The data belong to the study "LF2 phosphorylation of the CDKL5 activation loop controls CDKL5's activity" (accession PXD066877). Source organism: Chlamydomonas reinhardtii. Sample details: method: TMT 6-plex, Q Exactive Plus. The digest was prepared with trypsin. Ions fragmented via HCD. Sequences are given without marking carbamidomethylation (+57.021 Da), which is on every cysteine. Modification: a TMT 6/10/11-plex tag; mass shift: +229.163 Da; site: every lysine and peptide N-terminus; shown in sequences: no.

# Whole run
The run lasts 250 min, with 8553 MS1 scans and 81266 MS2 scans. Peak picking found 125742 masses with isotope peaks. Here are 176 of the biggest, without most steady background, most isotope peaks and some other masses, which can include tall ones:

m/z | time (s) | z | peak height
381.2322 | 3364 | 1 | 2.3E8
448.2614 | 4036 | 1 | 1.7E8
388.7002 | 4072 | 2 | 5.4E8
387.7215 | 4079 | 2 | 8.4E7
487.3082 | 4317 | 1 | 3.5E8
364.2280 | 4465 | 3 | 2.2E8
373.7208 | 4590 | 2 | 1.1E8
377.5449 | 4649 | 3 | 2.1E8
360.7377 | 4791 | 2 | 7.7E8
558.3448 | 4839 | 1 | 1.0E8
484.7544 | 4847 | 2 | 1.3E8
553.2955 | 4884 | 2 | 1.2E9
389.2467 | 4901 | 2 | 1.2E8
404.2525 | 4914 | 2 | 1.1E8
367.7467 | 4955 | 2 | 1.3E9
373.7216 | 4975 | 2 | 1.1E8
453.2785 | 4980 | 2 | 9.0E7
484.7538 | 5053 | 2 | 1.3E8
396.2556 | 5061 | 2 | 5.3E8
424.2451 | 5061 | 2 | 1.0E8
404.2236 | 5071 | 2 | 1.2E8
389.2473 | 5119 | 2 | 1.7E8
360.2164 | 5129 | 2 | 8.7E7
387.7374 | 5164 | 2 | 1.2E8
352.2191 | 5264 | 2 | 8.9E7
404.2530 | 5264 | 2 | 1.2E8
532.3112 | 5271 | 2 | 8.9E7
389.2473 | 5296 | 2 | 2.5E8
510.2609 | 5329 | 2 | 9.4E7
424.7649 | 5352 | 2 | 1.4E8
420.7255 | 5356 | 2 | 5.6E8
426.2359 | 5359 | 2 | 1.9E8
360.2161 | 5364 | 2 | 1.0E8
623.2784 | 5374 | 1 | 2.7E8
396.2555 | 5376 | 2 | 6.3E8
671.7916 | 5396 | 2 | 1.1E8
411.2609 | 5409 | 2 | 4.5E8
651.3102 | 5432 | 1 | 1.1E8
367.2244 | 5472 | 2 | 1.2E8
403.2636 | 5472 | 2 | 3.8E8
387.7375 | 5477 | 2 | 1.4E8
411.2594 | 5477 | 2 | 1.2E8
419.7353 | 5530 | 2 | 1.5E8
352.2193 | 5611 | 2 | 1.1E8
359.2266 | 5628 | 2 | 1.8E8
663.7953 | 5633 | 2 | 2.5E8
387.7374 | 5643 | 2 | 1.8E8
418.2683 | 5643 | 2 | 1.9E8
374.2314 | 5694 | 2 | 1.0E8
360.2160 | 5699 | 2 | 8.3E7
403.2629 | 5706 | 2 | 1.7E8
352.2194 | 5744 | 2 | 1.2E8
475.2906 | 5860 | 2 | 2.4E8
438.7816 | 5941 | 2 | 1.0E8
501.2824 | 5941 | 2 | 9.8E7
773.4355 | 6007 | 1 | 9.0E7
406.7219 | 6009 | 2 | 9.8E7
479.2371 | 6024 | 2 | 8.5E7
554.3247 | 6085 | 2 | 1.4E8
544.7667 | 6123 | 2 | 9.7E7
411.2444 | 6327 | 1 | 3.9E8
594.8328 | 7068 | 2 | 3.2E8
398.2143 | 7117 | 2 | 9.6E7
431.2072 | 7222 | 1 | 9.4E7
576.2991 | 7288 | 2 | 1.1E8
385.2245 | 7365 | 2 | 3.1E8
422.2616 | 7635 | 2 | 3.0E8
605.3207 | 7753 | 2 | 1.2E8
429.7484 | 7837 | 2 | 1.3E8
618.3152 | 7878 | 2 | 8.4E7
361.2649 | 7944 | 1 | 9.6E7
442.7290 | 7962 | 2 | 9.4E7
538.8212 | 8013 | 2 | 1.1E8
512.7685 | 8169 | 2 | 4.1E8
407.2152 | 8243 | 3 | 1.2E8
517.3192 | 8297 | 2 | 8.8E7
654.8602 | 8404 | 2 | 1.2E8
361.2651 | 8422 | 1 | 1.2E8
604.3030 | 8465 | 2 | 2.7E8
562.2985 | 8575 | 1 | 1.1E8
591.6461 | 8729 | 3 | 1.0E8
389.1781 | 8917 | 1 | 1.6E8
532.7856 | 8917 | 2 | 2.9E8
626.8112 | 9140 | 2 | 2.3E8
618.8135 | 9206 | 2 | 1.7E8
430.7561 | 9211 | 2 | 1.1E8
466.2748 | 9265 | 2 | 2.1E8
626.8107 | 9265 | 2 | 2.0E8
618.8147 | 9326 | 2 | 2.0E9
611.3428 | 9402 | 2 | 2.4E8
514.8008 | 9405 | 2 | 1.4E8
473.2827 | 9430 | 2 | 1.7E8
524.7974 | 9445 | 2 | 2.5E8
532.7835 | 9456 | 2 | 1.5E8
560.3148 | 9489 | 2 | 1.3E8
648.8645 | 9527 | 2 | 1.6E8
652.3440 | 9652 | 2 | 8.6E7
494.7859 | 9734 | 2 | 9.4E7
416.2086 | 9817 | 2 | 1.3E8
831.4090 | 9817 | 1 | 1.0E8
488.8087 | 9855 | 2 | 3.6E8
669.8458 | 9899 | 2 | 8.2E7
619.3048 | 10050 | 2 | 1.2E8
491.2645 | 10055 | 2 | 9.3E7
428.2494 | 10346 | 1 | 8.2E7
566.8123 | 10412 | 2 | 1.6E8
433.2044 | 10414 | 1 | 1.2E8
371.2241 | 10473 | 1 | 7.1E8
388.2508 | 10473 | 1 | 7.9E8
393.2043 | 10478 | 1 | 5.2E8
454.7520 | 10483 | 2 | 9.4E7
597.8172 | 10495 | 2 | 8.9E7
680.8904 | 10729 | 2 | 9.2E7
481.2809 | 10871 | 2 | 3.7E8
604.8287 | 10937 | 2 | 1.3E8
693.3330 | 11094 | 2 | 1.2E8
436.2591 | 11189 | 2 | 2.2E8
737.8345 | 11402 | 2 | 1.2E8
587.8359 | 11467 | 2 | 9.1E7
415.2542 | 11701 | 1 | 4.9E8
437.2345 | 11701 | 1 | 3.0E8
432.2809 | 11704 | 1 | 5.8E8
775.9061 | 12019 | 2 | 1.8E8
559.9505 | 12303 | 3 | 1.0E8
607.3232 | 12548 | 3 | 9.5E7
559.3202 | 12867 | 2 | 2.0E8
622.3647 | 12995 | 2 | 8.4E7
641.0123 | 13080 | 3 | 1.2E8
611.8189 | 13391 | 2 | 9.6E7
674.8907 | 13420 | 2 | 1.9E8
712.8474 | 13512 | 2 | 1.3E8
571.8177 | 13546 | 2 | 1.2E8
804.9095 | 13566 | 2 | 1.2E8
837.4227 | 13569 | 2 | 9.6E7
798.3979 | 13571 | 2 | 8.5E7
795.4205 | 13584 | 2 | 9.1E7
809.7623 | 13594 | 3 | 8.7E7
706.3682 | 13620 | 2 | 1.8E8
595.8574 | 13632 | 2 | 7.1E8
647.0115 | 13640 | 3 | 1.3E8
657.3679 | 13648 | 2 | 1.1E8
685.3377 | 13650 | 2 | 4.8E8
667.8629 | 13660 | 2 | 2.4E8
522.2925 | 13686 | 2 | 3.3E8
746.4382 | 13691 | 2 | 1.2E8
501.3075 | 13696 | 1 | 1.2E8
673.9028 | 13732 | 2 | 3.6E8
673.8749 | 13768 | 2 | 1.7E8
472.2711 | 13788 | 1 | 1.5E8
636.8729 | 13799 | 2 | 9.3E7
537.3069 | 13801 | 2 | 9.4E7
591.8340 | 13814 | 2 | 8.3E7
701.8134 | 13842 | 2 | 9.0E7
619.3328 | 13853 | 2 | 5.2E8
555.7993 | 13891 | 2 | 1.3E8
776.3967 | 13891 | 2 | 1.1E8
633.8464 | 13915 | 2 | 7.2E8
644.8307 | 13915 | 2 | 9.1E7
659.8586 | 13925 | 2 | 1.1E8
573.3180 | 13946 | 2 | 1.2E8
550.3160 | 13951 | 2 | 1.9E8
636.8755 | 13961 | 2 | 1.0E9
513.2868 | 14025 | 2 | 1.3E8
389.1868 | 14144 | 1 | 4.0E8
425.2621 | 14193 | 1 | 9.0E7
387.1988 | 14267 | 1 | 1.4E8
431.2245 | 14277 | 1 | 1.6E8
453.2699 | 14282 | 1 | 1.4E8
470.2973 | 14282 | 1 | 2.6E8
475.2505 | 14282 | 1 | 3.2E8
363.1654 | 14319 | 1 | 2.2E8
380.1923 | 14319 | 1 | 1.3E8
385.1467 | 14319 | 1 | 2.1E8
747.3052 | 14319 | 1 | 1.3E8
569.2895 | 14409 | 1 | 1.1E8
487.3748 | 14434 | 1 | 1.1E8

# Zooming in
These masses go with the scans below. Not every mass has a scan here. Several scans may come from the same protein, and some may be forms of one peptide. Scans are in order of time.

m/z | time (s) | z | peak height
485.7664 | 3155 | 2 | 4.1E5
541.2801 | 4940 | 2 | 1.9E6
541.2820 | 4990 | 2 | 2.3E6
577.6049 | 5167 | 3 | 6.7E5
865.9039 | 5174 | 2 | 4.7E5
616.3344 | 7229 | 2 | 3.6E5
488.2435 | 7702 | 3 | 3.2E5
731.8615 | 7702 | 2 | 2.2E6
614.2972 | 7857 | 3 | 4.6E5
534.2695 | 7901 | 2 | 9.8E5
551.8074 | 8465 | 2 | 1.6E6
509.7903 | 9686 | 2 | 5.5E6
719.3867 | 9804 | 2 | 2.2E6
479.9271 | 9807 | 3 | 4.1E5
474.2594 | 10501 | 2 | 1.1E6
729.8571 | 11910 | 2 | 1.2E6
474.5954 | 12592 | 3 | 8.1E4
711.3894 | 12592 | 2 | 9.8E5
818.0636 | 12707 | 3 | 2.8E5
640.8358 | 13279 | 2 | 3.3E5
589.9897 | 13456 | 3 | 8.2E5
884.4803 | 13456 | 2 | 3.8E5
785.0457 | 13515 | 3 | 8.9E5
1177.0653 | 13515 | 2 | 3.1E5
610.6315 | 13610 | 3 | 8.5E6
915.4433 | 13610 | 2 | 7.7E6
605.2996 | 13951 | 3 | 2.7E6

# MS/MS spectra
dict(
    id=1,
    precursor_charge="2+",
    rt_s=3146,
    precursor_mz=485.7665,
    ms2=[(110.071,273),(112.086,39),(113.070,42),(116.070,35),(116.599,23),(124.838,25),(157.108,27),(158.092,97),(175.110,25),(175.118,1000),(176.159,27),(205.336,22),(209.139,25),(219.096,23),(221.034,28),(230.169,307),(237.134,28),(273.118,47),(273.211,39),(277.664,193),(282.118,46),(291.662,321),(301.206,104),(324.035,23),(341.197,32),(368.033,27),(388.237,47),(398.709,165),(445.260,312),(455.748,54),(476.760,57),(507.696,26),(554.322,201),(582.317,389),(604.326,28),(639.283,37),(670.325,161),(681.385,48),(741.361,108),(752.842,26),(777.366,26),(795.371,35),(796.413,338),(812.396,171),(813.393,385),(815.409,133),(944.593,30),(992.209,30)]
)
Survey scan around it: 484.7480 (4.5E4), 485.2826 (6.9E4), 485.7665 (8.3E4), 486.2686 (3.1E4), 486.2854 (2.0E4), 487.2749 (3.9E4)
Top hit: ASGHVDR
Chance of being right: 0.70
Could also be: none of these (prob. 0.30)
Protein: Glycine--tRNA ligase (CHLRE_05g233800v5, A0A2K3DRT1), if the peptide is right
Interpreted peaks: 110.07 is imm. H; 112.09 is imm. R-NH3; 157.11 is y1-H2O; 158.09 is y1-NH3; 175.12 is y1; 209.14 is internal HV-CO; 230.17 is tag ion; 237.13 is internal HV; 273.12 is y2-NH3; 273.21 is a1; 282.12 is internal SGH; 291.66 is b4^2+; 301.21 is b1; 341.20 is b5^2+; 388.24 is b2; 398.71 is b6^2+; 445.26 is b3; 476.76 is parent-H2O^2+; 554.32 is a4; 582.32 is b4; 670.33 is y6; 681.39 is b5; 796.41 is b6

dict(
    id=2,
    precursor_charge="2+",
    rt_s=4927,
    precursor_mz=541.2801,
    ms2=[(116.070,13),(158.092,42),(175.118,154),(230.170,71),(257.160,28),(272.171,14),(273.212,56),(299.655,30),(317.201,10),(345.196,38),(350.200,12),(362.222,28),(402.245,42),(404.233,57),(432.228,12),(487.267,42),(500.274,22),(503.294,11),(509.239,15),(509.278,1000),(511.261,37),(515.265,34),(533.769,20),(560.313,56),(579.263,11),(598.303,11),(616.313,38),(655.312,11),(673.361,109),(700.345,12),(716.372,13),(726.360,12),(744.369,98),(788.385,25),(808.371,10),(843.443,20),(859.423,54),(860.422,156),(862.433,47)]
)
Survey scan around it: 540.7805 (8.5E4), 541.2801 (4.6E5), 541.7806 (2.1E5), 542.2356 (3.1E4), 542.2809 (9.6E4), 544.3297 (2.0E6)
Top hit: DSM[+15.9949]TQVR
Chance of being right: 0.99
Protein: Glycine--tRNA ligase (CHLRE_05g233800v5, A0A2K3DRT1)
Interpreted peaks: 158.09 is y1-NH3; 175.12 is y1; 230.17 is tag ion; 257.16 is y2-NH3; 317.20 is a1; 345.20 is b1; 402.25 is y3; 404.23 is a2; 432.23 is b2; 503.29 is y4; 509.28 is parent-CH4SO^2+; 515.27 is b3-CH4SO; 579.26 is b3; 616.31 is b4-CH4SO; 673.36 is y6-CH4SO; 744.37 is b5-CH4SO; 808.37 is b5; 843.44 is b6-CH4SO

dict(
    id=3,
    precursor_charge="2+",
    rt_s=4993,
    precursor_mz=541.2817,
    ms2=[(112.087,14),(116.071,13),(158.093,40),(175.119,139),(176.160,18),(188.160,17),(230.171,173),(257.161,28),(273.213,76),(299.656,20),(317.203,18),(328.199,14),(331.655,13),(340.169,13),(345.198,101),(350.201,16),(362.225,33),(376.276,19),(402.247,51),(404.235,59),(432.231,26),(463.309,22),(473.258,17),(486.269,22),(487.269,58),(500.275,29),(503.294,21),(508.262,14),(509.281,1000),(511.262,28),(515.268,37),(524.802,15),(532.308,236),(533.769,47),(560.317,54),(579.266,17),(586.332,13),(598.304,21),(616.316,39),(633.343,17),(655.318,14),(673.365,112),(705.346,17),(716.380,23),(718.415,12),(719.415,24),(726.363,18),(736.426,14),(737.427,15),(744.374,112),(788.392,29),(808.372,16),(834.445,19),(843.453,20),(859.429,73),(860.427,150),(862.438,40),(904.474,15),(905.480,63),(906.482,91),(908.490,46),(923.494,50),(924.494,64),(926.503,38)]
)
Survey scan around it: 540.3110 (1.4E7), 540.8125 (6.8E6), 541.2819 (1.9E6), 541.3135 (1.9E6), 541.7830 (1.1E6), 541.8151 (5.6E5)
Same precursor as scan 2. Recurring here: scan 2's b1, b2, b3, b5, y1, y3 and y4.
Top hit: DSM[+15.9949]TQVR
Chance of being right: 0.90
Protein: Glycine--tRNA ligase (CHLRE_05g233800v5, A0A2K3DRT1)
Interpreted peaks: 112.09 is imm. R-NH3; 158.09 is y1-NH3; 175.12 is y1; 230.17 is tag ion; 257.16 is y2-NH3; 317.20 is a1; 345.20 is b1; 402.25 is y3; 404.24 is a2; 432.23 is b2; 486.27 is y4-NH3; 503.29 is y4; 509.28 is parent-CH4SO^2+; 515.27 is b3-CH4SO; 579.27 is b3; 586.33 is y5-CH4SO; 616.32 is b4-CH4SO; 673.37 is y6-CH4SO; 744.37 is b5-CH4SO; 808.37 is b5

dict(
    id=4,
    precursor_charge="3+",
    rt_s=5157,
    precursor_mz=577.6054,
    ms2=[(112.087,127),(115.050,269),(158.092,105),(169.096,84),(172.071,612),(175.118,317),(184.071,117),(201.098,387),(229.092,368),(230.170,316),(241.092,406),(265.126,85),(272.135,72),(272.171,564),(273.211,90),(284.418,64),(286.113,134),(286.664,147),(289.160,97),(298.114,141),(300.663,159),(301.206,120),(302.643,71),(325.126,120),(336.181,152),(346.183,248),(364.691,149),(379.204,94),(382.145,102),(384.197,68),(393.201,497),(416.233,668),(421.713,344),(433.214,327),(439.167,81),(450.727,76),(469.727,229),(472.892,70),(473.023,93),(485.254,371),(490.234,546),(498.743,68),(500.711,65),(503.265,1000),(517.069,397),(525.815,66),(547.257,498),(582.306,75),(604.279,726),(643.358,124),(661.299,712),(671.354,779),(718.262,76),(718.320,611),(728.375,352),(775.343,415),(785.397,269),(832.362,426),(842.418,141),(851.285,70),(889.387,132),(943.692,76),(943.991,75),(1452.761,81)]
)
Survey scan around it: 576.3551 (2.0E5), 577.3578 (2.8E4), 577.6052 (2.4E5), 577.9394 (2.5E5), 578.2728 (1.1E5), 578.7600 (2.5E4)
Top hit: ADSPAGGGGGGGGGGGSGGGR
Chance of being right: 0.99
Protein: Kinesin motor domain-containing protein (CHLRE_19g750197v5, A0A2K3CNE1)
Interpreted peaks: 112.09 is imm. R-NH3; 115.05 is internal GG; 158.09 is y1-NH3; 169.10 is internal PA; 172.07 is internal GGG; 175.12 is y1; 229.09 is internal GGGG; 230.17 is tag ion; 265.13 is y7-H2O^2+; 272.14 is y3-NH3; 273.21 is a1; 289.16 is y3; 301.21 is b1; 302.64 is y8^2+; 346.18 is y4; 416.23 is b2; 433.21 is y5; 485.25 is b3-H2O; 490.23 is y6; 503.27 is b3; 547.26 is y7; 582.31 is b4-H2O; 604.28 is y8; 643.36 is a5; 661.30 is y9; 671.35 is b5; 718.32 is y10; 728.38 is b6; 775.34 is y11; 785.40 is b7; 832.36 is y12; 842.42 is b8; 889.39 is y13

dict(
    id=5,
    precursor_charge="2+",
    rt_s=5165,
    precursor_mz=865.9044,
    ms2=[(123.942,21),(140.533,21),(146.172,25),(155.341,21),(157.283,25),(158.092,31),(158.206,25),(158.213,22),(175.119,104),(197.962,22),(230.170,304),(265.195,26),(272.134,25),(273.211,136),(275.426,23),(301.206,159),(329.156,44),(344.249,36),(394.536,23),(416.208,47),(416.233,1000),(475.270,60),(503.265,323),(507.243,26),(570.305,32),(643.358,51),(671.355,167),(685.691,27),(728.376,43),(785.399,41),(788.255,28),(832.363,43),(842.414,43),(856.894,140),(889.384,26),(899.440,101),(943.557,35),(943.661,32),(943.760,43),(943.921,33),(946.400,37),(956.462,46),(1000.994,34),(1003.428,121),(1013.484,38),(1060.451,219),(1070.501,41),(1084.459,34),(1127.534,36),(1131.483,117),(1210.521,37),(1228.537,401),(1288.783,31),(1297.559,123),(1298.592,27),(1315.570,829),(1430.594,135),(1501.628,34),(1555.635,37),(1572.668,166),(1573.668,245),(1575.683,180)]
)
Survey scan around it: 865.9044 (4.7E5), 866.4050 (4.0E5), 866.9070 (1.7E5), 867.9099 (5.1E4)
The same neutral mass as scan 4, at another charge and at about the same time. The peaks in common include scan 4's b3, b5, b6, b7, b8, y1, y12 and y13.
Top hit: ADSPAGGGGGGGGGGGSGGGR
Chance of being right: 0.99
Protein: Kinesin motor domain-containing protein (CHLRE_19g750197v5, A0A2K3CNE1)
Interpreted peaks: 158.09 is y1-NH3; 175.12 is y1; 230.17 is tag ion; 272.13 is y3-NH3; 273.21 is a1; 301.21 is b1; 329.16 is y4-NH3; 416.23 is b2; 475.27 is a3; 503.27 is b3; 643.36 is a5; 671.36 is b5; 728.38 is b6; 785.40 is b7; 832.36 is y12; 842.41 is b8; 856.89 is parent-H2O^2+; 889.38 is y13; 899.44 is b9; 946.40 is y14; 956.46 is b10; 1003.43 is y15; 1013.48 is b11; 1060.45 is y16; 1070.50 is b12; 1127.53 is b13; 1131.48 is y17; 1210.52 is y18-H2O; 1228.54 is y18; 1297.56 is y19-H2O; 1298.59 is b16; 1315.57 is y19; 1430.59 is y20

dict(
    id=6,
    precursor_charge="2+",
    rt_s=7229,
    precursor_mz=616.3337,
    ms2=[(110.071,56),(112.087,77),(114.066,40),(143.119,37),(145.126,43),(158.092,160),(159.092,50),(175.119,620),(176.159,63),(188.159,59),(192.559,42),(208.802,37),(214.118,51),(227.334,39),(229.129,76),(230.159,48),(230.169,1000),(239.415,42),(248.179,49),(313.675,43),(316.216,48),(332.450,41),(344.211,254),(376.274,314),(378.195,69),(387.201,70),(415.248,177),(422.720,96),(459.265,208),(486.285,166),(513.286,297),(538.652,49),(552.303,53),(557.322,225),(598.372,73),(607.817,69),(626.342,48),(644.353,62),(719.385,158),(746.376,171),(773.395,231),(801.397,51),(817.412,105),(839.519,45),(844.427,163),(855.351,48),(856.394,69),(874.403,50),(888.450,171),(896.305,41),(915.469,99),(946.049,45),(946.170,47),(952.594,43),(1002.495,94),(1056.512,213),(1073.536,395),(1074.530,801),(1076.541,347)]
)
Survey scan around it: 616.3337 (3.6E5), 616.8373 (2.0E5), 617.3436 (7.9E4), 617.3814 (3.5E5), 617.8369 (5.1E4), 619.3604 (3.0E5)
Top hit: NAAASEAAAAR
Chance of being right: 0.99
Protein: Cyclic nucleotide-binding domain-containing protein (CHLRE_07g343200v5, A0A2K3DKQ4)
Interpreted peaks: 112.09 is imm. R-NH3; 158.09 is y1-NH3; 175.12 is y1; 214.12 is internal AAA; 229.13 is y2-NH3; 230.17 is tag ion; 316.22 is a1; 344.21 is b1; 415.25 is b2; 459.27 is y5; 486.29 is b3; 557.32 is b4; 607.82 is parent-NH3^2+; 626.34 is b5-H2O; 644.35 is b5; 746.38 is y8; 773.40 is b6; 817.41 is y9; 844.43 is b7; 888.45 is y10; 915.47 is b8

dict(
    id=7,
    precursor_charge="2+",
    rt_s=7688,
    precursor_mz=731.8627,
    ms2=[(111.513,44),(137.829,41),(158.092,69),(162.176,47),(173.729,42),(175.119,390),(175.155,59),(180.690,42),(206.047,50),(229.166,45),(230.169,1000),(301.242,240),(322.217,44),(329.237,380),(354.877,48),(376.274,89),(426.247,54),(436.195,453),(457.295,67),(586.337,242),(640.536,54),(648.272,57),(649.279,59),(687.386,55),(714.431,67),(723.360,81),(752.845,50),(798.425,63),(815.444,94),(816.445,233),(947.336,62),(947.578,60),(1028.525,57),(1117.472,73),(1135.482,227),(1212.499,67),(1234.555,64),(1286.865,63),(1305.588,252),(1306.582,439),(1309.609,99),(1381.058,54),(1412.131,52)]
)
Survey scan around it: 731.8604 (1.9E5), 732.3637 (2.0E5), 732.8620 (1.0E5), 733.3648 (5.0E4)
Top hit: VQETQPDCTR
Chance of being right: 0.99
Protein: Ubiquitin receptor RAD23 (CHLRE_08g366400v5, A0A2K3DGX6)
Interpreted peaks: 158.09 is y1-NH3; 175.12 is y1; 230.17 is tag ion; 301.24 is a1; 329.24 is b1; 436.20 is y3; 457.30 is b2; 586.34 is b3; 648.27 is y5; 687.39 is b4; 815.44 is b5

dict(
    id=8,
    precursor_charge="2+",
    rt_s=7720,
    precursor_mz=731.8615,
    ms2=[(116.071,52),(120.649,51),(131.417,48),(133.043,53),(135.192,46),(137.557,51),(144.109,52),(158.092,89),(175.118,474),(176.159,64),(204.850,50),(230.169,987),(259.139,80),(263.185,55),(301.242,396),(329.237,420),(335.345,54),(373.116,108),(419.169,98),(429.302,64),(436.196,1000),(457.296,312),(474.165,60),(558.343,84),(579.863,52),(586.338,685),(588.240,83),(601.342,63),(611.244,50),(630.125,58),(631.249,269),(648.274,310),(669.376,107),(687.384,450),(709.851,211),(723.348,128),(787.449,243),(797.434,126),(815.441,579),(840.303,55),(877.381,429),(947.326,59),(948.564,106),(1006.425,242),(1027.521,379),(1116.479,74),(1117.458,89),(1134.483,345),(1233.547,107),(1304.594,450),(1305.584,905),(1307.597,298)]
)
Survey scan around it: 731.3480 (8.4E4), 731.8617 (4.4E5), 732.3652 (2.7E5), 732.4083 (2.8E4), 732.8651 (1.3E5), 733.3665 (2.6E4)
The same precursor as scan 7. Shared peaks include that scan's b1, b2, b3, b4, b5, y1, y3 and y5.
Top hit: VQETQPDCTR
Chance of being right: 0.99
Protein: Ubiquitin receptor RAD23 (CHLRE_08g366400v5, A0A2K3DGX6)
Interpreted peaks: 133.04 is imm. C(cam); 158.09 is y1-NH3; 175.12 is y1; 230.17 is tag ion; 259.14 is y2-NH3; 301.24 is a1; 329.24 is b1; 373.12 is internal PDC; 419.17 is y3-NH3; 429.30 is a2; 436.20 is y3; 457.30 is b2; 474.17 is internal PDCT; 558.34 is a3; 586.34 is b3; 631.25 is y5-NH3; 648.27 is y5; 669.38 is b4-H2O; 687.38 is b4; 723.35 is parent-NH3^2+; 787.45 is a5; 797.43 is b5-H2O; 815.44 is b5; 877.38 is y7; 1006.43 is y8; 1027.52 is b7; 1116.48 is y9-H2O; 1117.46 is y9-NH3; 1134.48 is y9

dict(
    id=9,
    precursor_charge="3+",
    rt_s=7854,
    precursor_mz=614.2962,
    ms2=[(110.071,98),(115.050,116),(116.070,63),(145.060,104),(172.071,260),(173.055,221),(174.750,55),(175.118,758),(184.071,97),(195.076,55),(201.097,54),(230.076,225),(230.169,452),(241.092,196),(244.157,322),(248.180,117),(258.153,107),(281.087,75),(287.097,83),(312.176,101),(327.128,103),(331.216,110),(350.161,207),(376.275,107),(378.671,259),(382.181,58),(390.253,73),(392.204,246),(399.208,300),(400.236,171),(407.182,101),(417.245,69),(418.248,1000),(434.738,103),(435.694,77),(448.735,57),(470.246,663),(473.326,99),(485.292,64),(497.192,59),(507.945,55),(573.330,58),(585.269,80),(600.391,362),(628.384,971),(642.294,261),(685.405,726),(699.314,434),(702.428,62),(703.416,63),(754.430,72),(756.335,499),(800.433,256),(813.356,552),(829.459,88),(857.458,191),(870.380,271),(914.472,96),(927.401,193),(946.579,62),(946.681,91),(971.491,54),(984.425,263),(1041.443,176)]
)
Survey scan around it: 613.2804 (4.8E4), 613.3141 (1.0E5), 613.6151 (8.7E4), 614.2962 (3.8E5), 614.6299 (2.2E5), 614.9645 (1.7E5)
Top hit: TSPLGN[+0.9840]GGGGGGGGDASHR
Chance of being right: 0.99
Protein: Nephrocystin 3-like N-terminal domain-containing protein (CHLRE_04g222000v5, A0A2K3DUD7)
Interpreted peaks: 110.07 is imm. H; 115.05 is internal GG; 145.06 is internal GN[+0.9840]-CO; 172.07 is internal GGG; 173.06 is internal GN[+0.9840]; 175.12 is y1; 230.08 is internal GN[+0.9840]G; 230.17 is tag ion; 287.10 is internal GN[+0.9840]GG; 312.18 is y2; 331.22 is b1; 350.16 is y7^2+; 378.67 is y8^2+; 382.18 is y3-NH3; 390.25 is a2; 399.21 is y3; 400.24 is b2-H2O; 407.18 is y9^2+; 418.25 is b2; 435.69 is y10^2+; 470.25 is y4; 585.27 is y5; 600.39 is a4; 628.38 is b4; 642.29 is y6; 685.41 is b5; 699.31 is y7; 756.34 is y8; 800.43 is b6; 813.36 is y9; 829.46 is a7; 857.46 is b7; 870.38 is y10; 914.47 is b8; 927.40 is y11; 971.49 is b9; 984.43 is y12; 1041.44 is y13

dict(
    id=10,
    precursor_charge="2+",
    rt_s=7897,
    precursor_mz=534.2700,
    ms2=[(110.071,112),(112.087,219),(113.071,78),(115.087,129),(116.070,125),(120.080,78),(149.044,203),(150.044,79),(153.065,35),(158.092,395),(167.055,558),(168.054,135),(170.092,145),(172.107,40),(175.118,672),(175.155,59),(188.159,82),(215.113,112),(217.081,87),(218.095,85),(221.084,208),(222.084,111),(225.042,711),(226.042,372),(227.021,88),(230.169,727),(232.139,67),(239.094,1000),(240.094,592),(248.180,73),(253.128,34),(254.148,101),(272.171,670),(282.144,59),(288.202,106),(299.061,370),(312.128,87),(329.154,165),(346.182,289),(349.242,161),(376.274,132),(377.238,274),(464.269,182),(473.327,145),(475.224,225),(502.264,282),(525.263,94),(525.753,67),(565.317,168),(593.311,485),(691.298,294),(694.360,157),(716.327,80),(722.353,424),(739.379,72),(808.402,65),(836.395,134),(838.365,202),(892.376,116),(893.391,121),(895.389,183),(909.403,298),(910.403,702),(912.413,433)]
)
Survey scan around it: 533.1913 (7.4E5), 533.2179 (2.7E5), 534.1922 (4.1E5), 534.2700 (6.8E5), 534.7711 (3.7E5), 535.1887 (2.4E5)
Top hit: FSEENGR
Chance of being right: 0.99
Protein: Kinesin motor domain-containing protein (CHLRE_19g750197v5, A0A2K3CNE1)
Interpreted peaks: 112.09 is imm. R-NH3; 120.08 is imm. F; 158.09 is y1-NH3; 175.12 is y1; 215.11 is y2-NH3; 230.17 is tag ion; 232.14 is y2; 329.15 is y3-NH3; 346.18 is y3; 349.24 is a1; 377.24 is b1; 464.27 is b2; 475.22 is y4; 525.26 is parent-H2O^2+; 525.75 is parent-NH3^2+; 565.32 is a3; 593.31 is b3; 691.30 is y6; 694.36 is a4; 722.35 is b4; 808.40 is a5; 836.40 is b5

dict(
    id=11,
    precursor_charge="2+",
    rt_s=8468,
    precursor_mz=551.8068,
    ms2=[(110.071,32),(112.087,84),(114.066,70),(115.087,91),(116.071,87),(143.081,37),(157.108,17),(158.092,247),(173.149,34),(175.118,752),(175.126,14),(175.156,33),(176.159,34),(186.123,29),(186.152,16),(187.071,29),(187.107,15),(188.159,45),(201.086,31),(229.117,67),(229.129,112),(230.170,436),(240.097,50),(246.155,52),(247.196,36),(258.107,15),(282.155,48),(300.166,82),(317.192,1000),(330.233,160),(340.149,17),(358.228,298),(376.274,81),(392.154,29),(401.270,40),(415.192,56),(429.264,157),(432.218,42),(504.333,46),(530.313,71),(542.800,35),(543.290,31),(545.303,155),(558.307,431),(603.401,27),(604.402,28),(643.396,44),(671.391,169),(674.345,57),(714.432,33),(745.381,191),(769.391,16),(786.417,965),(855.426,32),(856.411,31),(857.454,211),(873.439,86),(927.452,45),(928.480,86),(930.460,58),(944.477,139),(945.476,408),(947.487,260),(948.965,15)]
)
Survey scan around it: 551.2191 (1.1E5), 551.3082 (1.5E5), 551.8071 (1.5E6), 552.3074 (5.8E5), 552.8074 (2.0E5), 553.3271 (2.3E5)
Top hit: QAELDAAR
Chance of being right: 0.99
Protein: Uncharacterized protein (CHLRE_06g270800v5, A0A2K3DNB3)
Interpreted peaks: 112.09 is imm. R-NH3; 115.09 is internal AA-CO; 143.08 is internal AA; 157.11 is y1-H2O; 158.09 is y1-NH3; 175.12 is y1; 187.07 is internal DA; 201.09 is internal AE; 229.12 is internal LD; 229.13 is y2-NH3; 230.17 is tag ion; 246.16 is y2; 258.11 is internal DAA; 300.17 is y3-NH3; 317.19 is y3; 330.23 is a1; 358.23 is b1; 401.27 is a2; 415.19 is y4-NH3; 429.26 is b2; 432.22 is y4; 530.31 is a3; 542.80 is parent-H2O^2+; 543.29 is parent-NH3^2+; 545.30 is y5; 558.31 is b3; 643.40 is a4; 671.39 is b4; 674.35 is y6; 745.38 is y7; 769.39 is b5-NH3; 786.42 is b5; 857.45 is b6

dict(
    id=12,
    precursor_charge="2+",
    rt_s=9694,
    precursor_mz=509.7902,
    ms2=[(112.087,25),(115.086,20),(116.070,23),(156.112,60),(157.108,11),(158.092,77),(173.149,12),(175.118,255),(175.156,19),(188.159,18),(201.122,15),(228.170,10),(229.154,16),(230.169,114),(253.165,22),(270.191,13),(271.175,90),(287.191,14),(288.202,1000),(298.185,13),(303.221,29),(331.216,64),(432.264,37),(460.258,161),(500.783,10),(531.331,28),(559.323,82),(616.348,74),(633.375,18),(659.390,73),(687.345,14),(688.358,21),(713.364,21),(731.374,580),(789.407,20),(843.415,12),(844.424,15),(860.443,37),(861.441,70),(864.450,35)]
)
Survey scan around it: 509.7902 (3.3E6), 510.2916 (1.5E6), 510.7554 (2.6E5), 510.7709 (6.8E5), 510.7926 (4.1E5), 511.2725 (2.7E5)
Top hit: TEVGDLR
Chance of being right: 0.99
Protein: Uncharacterized protein (CHLRE_09g407750v5, A8J7T8)
Interpreted peaks: 112.09 is imm. R-NH3; 157.11 is y1-H2O; 158.09 is y1-NH3; 175.12 is y1; 230.17 is tag ion; 270.19 is y2-H2O; 271.18 is y2-NH3; 288.20 is y2; 303.22 is a1; 331.22 is b1; 432.26 is a2; 460.26 is b2; 500.78 is parent-H2O^2+; 531.33 is a3; 559.32 is b3; 616.35 is b4; 688.36 is y6; 713.36 is b5-H2O; 731.37 is b5

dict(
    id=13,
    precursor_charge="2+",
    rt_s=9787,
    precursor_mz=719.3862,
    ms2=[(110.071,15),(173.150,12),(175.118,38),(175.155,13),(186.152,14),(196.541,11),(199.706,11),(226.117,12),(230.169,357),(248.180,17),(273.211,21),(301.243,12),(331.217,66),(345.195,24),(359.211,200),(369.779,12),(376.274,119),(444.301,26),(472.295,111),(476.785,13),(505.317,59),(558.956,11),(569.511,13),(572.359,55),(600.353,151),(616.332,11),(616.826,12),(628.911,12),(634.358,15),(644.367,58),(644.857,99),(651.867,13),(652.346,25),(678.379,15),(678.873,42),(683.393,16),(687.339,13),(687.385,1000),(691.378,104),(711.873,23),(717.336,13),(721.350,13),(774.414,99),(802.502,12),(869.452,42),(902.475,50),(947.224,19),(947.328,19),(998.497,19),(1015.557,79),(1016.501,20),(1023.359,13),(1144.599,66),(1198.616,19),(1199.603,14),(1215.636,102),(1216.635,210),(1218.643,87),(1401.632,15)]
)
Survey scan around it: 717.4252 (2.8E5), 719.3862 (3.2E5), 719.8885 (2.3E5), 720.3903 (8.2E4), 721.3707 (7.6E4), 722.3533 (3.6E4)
Top hit: ELQM[+15.9949]GEEK
Chance of being right: 0.99
Protein: Glycine--tRNA ligase (CHLRE_05g233800v5, A0A2K3DRT1)
Interpreted peaks: 230.17 is tag ion; 331.22 is a1; 359.21 is b1; 376.27 is y1; 444.30 is a2; 472.30 is b2; 505.32 is y2; 572.36 is a3; 600.35 is b3; 634.36 is y3; 683.39 is b4-CH4SO; 687.39 is parent-CH4SO^2+; 691.38 is y4; 774.41 is y5-CH4SO; 869.45 is b6-CH4SO; 902.48 is y6-CH4SO; 998.50 is b7-CH4SO; 1015.56 is y7-CH4SO

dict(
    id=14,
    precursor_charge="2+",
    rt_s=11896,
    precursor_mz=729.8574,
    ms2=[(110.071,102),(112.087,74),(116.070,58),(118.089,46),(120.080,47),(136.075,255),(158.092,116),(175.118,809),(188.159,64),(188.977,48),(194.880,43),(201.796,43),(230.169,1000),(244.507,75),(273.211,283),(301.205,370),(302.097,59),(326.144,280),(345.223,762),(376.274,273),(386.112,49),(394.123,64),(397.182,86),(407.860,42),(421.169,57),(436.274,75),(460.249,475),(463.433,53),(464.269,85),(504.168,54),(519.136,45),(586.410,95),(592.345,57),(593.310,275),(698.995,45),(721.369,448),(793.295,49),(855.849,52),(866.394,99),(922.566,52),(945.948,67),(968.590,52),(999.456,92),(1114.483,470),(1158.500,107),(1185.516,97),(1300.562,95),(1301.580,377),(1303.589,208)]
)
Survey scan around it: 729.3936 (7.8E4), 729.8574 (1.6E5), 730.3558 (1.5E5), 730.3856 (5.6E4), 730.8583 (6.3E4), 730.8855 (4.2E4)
Top hit: AYEQYDDAVR
Chance of being right: 0.99
Protein: Nephrocystin 3-like N-terminal domain-containing protein (CHLRE_04g222000v5, A0A2K3DUD7)
Interpreted peaks: 112.09 is imm. R-NH3; 136.08 is imm. Y; 158.09 is y1-NH3; 175.12 is y1; 230.17 is tag ion; 273.21 is a1; 301.21 is b1; 302.10 is internal DDA; 345.22 is y3; 394.12 is internal YDD; 421.17 is internal YEQ; 436.27 is a2; 460.25 is y4; 464.27 is b2; 593.31 is b3; 721.37 is b4; 866.39 is y7; 999.46 is b6; 1114.48 is b7; 1158.50 is y9; 1185.52 is b8

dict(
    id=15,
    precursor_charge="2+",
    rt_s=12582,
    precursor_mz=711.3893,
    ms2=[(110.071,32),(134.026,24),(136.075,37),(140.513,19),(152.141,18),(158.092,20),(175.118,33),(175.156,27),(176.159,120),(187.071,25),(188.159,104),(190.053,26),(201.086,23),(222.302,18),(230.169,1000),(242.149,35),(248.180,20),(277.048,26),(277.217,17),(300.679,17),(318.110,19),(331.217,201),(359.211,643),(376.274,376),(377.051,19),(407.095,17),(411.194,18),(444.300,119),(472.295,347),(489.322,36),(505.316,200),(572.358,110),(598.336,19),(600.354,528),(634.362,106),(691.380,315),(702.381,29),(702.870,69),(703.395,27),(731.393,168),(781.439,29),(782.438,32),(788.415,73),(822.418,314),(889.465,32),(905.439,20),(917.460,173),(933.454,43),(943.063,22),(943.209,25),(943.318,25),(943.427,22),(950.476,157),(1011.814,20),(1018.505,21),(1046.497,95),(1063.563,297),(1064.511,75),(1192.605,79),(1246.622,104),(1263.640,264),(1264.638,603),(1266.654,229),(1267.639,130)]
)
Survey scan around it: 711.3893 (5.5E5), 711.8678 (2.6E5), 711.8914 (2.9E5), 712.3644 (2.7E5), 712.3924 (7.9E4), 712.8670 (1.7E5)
Relative to scan 13, the neutral mass is about 15.99 Da lighter. Recurring here: scan 13's b1, b2, b3, y1, y2, y3 and y4.
Top hit: ELQMGEEK
Chance of being right: 0.99
Protein: Glycine--tRNA ligase (CHLRE_05g233800v5, A0A2K3DRT1)
Interpreted peaks: 187.07 is internal GE; 230.17 is tag ion; 242.15 is internal LQ; 318.11 is internal MGE; 331.22 is a1; 359.21 is b1; 376.27 is y1; 444.30 is a2; 472.30 is b2; 505.32 is y2; 572.36 is a3; 600.35 is b3; 634.36 is y3; 691.38 is y4; 702.38 is parent-H2O^2+; 702.87 is parent-NH3^2+; 703.40 is a4; 731.39 is b4; 788.42 is b5; 822.42 is y5; 889.47 is a6; 917.46 is b6; 933.45 is y6-NH3; 950.48 is y6; 1018.51 is a7; 1046.50 is b7; 1063.56 is y7

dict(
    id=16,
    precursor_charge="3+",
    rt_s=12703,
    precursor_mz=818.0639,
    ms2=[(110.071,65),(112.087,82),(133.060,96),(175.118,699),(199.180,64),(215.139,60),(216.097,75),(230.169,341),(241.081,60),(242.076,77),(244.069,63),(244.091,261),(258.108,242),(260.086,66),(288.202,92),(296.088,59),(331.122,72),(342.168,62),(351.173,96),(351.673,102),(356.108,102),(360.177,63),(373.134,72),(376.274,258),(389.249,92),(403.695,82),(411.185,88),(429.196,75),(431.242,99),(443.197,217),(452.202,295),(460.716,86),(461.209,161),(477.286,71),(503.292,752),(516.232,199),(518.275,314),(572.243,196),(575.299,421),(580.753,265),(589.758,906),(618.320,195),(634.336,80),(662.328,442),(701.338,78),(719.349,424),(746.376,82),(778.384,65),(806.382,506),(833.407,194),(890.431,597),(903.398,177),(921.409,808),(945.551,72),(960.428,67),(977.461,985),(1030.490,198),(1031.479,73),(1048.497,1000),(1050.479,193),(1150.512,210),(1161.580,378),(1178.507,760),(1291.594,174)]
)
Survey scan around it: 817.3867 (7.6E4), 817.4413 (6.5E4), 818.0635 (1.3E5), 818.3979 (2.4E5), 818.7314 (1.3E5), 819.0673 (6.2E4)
Top hit: GSGSGSGSDQELLASGSQDNTIR
Chance of being right: 0.99
Protein: Nephrocystin 3-like N-terminal domain-containing protein (CHLRE_04g222000v5, A0A2K3DUD7)
Interpreted peaks: 112.09 is imm. R-NH3; 175.12 is y1; 215.14 is internal TI; 216.10 is internal SQ; 230.17 is tag ion; 242.08 is internal GSD-H2O; 244.09 is internal DQ; 258.11 is internal QE; 260.09 is internal GSD; 288.20 is y2; 331.12 is internal SDQ; 373.13 is internal DQE; 389.25 is y3; 431.24 is b3; 503.29 is y4; 518.28 is b4; 575.30 is b5; 618.32 is y5; 634.34 is a6; 662.33 is b6; 701.34 is b7-H2O; 719.35 is b7; 746.38 is y6; 778.38 is a8; 806.38 is b8; 833.41 is y7; 890.43 is y8; 903.40 is b9-H2O; 921.41 is b9; 960.43 is y9-NH3; 977.46 is y9; 1030.49 is y10-H2O; 1048.50 is y10; 1150.51 is a11; 1161.58 is y11; 1178.51 is b11; 1291.59 is b12

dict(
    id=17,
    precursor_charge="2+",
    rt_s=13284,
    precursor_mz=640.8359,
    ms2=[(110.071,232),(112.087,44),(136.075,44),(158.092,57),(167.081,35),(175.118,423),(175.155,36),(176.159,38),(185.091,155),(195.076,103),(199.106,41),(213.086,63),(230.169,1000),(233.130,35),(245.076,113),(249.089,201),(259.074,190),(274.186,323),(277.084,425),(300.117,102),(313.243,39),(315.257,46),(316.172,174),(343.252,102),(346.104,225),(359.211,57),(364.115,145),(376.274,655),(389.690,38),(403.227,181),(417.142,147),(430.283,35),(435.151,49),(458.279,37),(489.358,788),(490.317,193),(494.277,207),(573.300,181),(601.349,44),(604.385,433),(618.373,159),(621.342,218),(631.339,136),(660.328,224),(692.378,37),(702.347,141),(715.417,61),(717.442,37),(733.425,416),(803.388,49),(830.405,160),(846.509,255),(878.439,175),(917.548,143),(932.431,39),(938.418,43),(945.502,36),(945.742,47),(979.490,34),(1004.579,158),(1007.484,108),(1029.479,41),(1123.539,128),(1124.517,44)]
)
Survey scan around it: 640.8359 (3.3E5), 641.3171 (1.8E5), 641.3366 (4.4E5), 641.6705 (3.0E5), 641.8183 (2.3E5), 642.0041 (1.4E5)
Top hit: LYDAADEVR
Chance of being right: 0.75
Could also be: none of these (prob. 0.25)
Protein: TOG domain-containing protein (CHLRE_03g162400v5, A0A2K3DWI2), if the peptide is right
Interpreted peaks: 112.09 is imm. R-NH3; 136.08 is imm. Y; 158.09 is y1-NH3; 175.12 is y1; 230.17 is tag ion; 274.19 is y2; 315.26 is a1; 343.25 is b1; 403.23 is y3; 621.34 is b3; 660.33 is y6; 692.38 is b4; 878.44 is b6; 938.42 is y8; 979.49 is a7; 1007.48 is b7

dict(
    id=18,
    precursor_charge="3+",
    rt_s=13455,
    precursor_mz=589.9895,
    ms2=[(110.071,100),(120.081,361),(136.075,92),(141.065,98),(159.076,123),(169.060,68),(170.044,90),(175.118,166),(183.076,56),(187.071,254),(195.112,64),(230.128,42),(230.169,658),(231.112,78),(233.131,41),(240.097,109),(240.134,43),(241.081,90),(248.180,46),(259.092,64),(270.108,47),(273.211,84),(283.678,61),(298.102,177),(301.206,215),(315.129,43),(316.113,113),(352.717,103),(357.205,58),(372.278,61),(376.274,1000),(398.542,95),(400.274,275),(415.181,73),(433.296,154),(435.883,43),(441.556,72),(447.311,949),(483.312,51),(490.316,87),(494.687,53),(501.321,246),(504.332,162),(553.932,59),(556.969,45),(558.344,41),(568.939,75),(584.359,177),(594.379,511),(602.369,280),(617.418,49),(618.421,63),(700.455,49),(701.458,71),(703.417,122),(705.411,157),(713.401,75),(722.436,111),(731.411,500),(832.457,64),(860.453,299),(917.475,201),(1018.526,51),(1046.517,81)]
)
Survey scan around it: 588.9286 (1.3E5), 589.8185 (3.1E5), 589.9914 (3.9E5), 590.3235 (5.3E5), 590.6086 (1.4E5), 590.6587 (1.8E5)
Top hit: AVTTEEGEQFAK
Chance of being right: 0.99
Protein: GTP-binding protein YPTC4 (YPTC4, Q39570)
Interpreted peaks: 120.08 is imm. F; 159.08 is internal EG-CO; 169.06 is internal EG-H2O; 187.07 is internal EG; 230.17 is tag ion; 241.08 is internal EE-H2O; 259.09 is internal EE; 273.21 is a1; 298.10 is internal EEG-H2O; 301.21 is b1; 315.13 is internal GEQ; 316.11 is internal EEG; 372.28 is a2; 376.27 is y1; 400.27 is b2; 447.31 is y2; 483.31 is b3-H2O; 501.32 is b3; 584.36 is b4-H2O; 594.38 is y3; 602.37 is b4; 703.42 is a5; 705.41 is y4-NH3; 713.40 is b5-H2O; 722.44 is y4; 731.41 is b5; 832.46 is a6; 860.45 is b6; 917.48 is b7; 1018.53 is a8; 1046.52 is b8

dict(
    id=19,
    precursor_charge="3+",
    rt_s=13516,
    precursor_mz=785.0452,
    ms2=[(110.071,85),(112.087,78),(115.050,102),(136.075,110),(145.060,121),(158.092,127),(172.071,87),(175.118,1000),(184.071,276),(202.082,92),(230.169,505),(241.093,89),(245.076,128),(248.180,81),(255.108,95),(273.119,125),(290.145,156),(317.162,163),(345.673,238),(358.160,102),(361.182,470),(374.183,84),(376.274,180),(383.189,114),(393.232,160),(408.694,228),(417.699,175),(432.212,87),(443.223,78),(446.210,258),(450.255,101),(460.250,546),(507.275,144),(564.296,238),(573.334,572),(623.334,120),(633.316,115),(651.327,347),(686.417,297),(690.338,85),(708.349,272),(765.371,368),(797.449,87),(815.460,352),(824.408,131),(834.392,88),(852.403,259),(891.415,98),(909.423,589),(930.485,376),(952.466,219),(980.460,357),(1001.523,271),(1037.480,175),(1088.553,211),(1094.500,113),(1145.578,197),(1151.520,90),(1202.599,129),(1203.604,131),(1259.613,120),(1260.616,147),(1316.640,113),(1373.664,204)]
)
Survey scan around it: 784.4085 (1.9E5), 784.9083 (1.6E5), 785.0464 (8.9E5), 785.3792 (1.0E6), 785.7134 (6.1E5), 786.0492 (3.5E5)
Top hit: YGGGSGGSGAGGGGGSADEIIVADR
Chance of being right: 0.99
Protein: Kinesin motor domain-containing protein (CHLRE_19g750197v5, A0A2K3CNE1)
Interpreted peaks: 112.09 is imm. R-NH3; 115.05 is internal GG; 136.08 is imm. Y; 145.06 is internal GS; 158.09 is y1-NH3; 172.07 is internal GGG; 175.12 is y1; 184.07 is internal GGS-H2O; 202.08 is internal GGS; 230.17 is tag ion; 245.08 is internal DE; 273.12 is y2-NH3; 290.15 is y2; 358.16 is internal DEI; 361.18 is y3; 393.23 is b1; 443.22 is y4-NH3; 450.26 is b2; 460.25 is y4; 507.28 is b3; 564.30 is b4; 573.33 is y5; 623.33 is a5; 633.32 is b5-H2O; 651.33 is b5; 686.42 is y6; 690.34 is b6-H2O; 708.35 is b6; 765.37 is b7; 797.45 is y7-H2O; 815.46 is y7; 824.41 is a8; 834.39 is b8-H2O; 852.40 is b8; 891.42 is b9-H2O; 909.42 is b9; 930.49 is y8; 952.47 is a10; 980.46 is b10; 1001.52 is y9; 1037.48 is b11; 1088.55 is y10; 1094.50 is b12; 1145.58 is y11; 1151.52 is b13; 1202.60 is y12; 1203.60 is y12 isotope; 1259.61 is y13; 1260.62 is y13 isotope; 1316.64 is y14; 1373.66 is y15

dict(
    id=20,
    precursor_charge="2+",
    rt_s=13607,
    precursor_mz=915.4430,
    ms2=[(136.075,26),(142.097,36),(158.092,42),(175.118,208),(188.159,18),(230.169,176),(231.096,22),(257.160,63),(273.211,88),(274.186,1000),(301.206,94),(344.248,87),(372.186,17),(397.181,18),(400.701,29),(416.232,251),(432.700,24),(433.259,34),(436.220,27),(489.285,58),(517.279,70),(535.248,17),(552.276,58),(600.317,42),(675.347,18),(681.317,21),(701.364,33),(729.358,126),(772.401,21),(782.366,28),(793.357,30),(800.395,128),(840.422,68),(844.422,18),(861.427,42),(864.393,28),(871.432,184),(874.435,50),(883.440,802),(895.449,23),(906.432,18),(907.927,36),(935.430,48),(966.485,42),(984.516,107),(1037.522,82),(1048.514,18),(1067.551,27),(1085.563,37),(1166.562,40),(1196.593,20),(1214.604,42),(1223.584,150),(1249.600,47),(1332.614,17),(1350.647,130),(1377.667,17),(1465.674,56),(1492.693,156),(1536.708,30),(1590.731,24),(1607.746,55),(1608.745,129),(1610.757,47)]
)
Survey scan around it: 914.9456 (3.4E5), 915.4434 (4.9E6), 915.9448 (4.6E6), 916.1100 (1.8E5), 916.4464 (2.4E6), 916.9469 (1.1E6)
Top hit: ADTM[+15.9949]EAALTEYDVR
Chance of being right: 0.99
Protein: Glycine--tRNA ligase (CHLRE_05g233800v5, A0A2K3DRT1)
Interpreted peaks: 136.08 is imm. Y; 158.09 is y1-NH3; 175.12 is y1; 230.17 is tag ion; 231.10 is internal TE; 257.16 is y2-NH3; 273.21 is a1; 274.19 is y2; 301.21 is b1; 372.19 is y3-NH3; 416.23 is b2; 489.29 is a3; 517.28 is b3; 535.25 is y4-NH3; 552.28 is y4; 600.32 is b4-CH4SO; 681.32 is y5; 729.36 is b5-CH4SO; 782.37 is y6; 793.36 is b5; 800.40 is b6-CH4SO; 864.39 is b6; 871.43 is b7-CH4SO; 883.44 is parent-CH4SO^2+; 895.45 is y7; 906.43 is parent-H2O^2+; 935.43 is b7; 966.49 is y8; 984.52 is b8-CH4SO; 1037.52 is y9; 1048.51 is b8; 1085.56 is b9-CH4SO; 1166.56 is y10; 1214.60 is b10-CH4SO; 1249.60 is y11-CH4SO; 1350.65 is y12-CH4SO; 1377.67 is b11-CH4SO; 1465.67 is y13-CH4SO; 1492.69 is b12-CH4SO

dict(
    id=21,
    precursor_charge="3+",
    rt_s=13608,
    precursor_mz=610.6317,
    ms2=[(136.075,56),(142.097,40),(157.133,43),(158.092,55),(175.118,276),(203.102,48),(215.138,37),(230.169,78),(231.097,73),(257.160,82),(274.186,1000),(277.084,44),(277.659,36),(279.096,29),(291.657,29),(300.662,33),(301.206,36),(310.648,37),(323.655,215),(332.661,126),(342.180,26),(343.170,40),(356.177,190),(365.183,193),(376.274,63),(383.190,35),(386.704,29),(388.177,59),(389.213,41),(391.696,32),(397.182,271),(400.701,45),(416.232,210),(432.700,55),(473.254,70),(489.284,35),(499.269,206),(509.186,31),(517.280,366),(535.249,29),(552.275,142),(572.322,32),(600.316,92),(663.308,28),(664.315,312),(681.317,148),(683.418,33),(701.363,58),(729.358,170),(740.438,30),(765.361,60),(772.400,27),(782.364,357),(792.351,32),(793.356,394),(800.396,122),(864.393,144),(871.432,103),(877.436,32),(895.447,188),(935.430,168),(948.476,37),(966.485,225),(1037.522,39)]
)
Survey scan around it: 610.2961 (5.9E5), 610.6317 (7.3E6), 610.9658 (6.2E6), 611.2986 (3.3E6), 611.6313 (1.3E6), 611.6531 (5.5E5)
Same neutral mass as scan 20, at another charge and at about the same time. The peaks in common include scan 20's y1, y2, y4, y5, y6, y7, y8 and y9.
Top hit: ADTM[+15.9949]EAALTEYDVR
Chance of being right: 0.99
Protein: Glycine--tRNA ligase (CHLRE_05g233800v5, A0A2K3DRT1)
Interpreted peaks: 136.08 is imm. Y; 158.09 is y1-NH3; 175.12 is y1; 203.10 is internal TE-CO; 215.14 is internal LT; 230.17 is tag ion; 231.10 is internal TE; 257.16 is y2-NH3; 274.19 is y2; 277.08 is internal M[+15.9949]E; 279.10 is internal YD; 301.21 is b1; 389.21 is y3; 416.23 is b2; 489.28 is a3; 499.27 is b3-H2O; 509.19 is internal TEYD; 517.28 is b3; 535.25 is y4-NH3; 552.28 is y4; 600.32 is b4-CH4SO; 663.31 is y5-H2O; 664.32 is b4; 681.32 is y5; 729.36 is b5-CH4SO; 765.36 is a5; 782.36 is y6; 793.36 is b5; 800.40 is b6-CH4SO; 864.39 is b6; 871.43 is b7-CH4SO; 877.44 is y7-H2O; 895.45 is y7; 935.43 is b7; 948.48 is y8-H2O; 966.49 is y8; 1037.52 is y9

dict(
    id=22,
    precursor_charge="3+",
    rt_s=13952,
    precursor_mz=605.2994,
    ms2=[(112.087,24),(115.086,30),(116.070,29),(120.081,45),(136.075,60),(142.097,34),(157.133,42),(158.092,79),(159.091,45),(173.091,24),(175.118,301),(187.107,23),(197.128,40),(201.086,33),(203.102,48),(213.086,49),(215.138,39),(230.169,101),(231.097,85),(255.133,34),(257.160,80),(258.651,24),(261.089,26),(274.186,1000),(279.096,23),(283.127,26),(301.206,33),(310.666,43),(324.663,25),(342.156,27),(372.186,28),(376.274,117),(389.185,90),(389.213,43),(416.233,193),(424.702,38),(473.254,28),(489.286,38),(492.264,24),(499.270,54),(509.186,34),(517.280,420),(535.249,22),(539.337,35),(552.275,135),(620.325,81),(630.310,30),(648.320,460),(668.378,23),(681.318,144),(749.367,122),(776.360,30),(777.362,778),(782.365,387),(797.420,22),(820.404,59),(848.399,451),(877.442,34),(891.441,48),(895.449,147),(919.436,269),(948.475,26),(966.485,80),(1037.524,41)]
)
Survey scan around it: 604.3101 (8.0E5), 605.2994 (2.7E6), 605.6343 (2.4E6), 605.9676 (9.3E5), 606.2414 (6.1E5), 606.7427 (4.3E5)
Compared with scan 20, this peptide measures about 16.00 Da lighter. Recurring here: that scan's y1, y2, y4, y5, y6, y7, y8 and y9. Moved by the same mass: scan 20's b5 to 777.36, b6 to 848.40, b7 to 919.44.
Top hit: ADTMEAALTEYDVR
Chance of being right: 0.99
Protein: Glycine--tRNA ligase (CHLRE_05g233800v5, A0A2K3DRT1)
Interpreted peaks: 112.09 is imm. R-NH3; 136.08 is imm. Y; 158.09 is y1-NH3; 173.09 is internal EA-CO; 175.12 is y1; 197.13 is internal LT-H2O; 201.09 is internal EA; 203.10 is internal TE-CO; 213.09 is internal TE-H2O; 215.14 is internal LT; 230.17 is tag ion; 231.10 is internal TE; 257.16 is y2-NH3; 261.09 is internal ME; 274.19 is y2; 279.10 is internal YD; 301.21 is b1; 372.19 is y3-NH3; 389.21 is y3; 416.23 is b2; 489.29 is a3; 499.27 is b3-H2O; 509.19 is internal TEYD; 517.28 is b3; 535.25 is y4-NH3; 552.28 is y4; 620.33 is a4; 630.31 is b4-H2O; 648.32 is b4; 681.32 is y5; 749.37 is a5; 777.36 is b5; 782.37 is y6; 820.40 is a6; 848.40 is b6; 877.44 is y7-H2O; 891.44 is a7; 895.45 is y7; 919.44 is b7; 948.48 is y8-H2O; 966.49 is y8; 1037.52 is y9

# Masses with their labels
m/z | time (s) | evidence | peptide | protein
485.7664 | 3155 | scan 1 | ASGHVDR (uncertain) | Glycine--tRNA ligase (A0A2K3DRT1), if the peptide is right
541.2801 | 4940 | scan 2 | DSM[+15.9949]TQVR | Glycine--tRNA ligase (A0A2K3DRT1)
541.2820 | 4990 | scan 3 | DSM[+15.9949]TQVR | Glycine--tRNA ligase (A0A2K3DRT1)
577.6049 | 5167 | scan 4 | ADSPAGGGGGGGGGGGSGGGR | Kinesin motor domain-containing protein (A0A2K3CNE1)
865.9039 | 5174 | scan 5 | ADSPAGGGGGGGGGGGSGGGR | Kinesin motor domain-containing protein (A0A2K3CNE1)
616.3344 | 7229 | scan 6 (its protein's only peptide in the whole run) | NAAASEAAAAR | Cyclic nucleotide-binding domain-containing protein (A0A2K3DKQ4) (rests on one peptide)
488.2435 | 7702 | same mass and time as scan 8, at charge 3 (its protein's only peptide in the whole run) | VQETQPDCTR | Ubiquitin receptor RAD23 (A0A2K3DGX6) (rests on one peptide)
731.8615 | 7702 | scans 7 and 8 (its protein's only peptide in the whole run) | VQETQPDCTR | Ubiquitin receptor RAD23 (A0A2K3DGX6) (rests on one peptide)
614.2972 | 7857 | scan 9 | TSPLGN[+0.9840]GGGGGGGGDASHR | Nephrocystin 3-like N-terminal domain-containing protein (A0A2K3DUD7)
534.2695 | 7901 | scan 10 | FSEENGR | Kinesin motor domain-containing protein (A0A2K3CNE1)
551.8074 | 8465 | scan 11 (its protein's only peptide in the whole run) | QAELDAAR | Uncharacterized protein (A0A2K3DNB3) (rests on one peptide)
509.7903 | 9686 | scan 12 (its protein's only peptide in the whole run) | TEVGDLR | Uncharacterized protein (A8J7T8) (rests on one peptide)
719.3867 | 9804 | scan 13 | ELQM[+15.9949]GEEK | Glycine--tRNA ligase (A0A2K3DRT1)
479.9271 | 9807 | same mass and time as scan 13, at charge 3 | ELQM[+15.9949]GEEK | Glycine--tRNA ligase (A0A2K3DRT1)
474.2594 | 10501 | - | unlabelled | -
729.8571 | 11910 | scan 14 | AYEQYDDAVR | Nephrocystin 3-like N-terminal domain-containing protein (A0A2K3DUD7)
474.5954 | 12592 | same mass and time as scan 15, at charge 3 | ELQMGEEK | Glycine--tRNA ligase (A0A2K3DRT1)
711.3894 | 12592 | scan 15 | ELQMGEEK | Glycine--tRNA ligase (A0A2K3DRT1)
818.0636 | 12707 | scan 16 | GSGSGSGSDQELLASGSQDNTIR | Nephrocystin 3-like N-terminal domain-containing protein (A0A2K3DUD7)
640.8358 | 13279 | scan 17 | LYDAADEVR (uncertain) | TOG domain-containing protein (A0A2K3DWI2), if the peptide is right
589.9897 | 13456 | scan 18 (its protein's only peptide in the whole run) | AVTTEEGEQFAK | YPTC4 (rests on one peptide)
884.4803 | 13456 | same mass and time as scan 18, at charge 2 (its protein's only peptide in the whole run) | AVTTEEGEQFAK | YPTC4 (rests on one peptide)
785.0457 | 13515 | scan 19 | YGGGSGGSGAGGGGGSADEIIVADR | Kinesin motor domain-containing protein (A0A2K3CNE1)
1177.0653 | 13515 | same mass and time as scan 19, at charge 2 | YGGGSGGSGAGGGGGSADEIIVADR | Kinesin motor domain-containing protein (A0A2K3CNE1)
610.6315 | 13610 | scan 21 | ADTM[+15.9949]EAALTEYDVR | Glycine--tRNA ligase (A0A2K3DRT1)
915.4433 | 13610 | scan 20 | ADTM[+15.9949]EAALTEYDVR | Glycine--tRNA ligase (A0A2K3DRT1)
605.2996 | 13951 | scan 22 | ADTMEAALTEYDVR | Glycine--tRNA ligase (A0A2K3DRT1)

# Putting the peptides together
- Scans 2, 3, 13, 15, 20, 21 and 22: 3 peptides of Glycine--tRNA ligase (CHLRE_05g233800v5, A0A2K3DRT1). These scans cover residues 209-222, 337-344 and 649-655 of its 692 residues. Scan 1 may belong here too.
- Scans 4, 5, 10 and 19: 3 peptides of Kinesin motor domain-containing protein (CHLRE_19g750197v5, A0A2K3CNE1). These scans cover residues 705-711, 791-811 and 1053-1077 of its 1154 residues.
- Scans 9, 14 and 16: 3 peptides of Nephrocystin 3-like N-terminal domain-containing protein (CHLRE_04g222000v5, A0A2K3DUD7). These scans cover residues 891-900, 1016-1034 and 1966-1988 of its 2197 residues.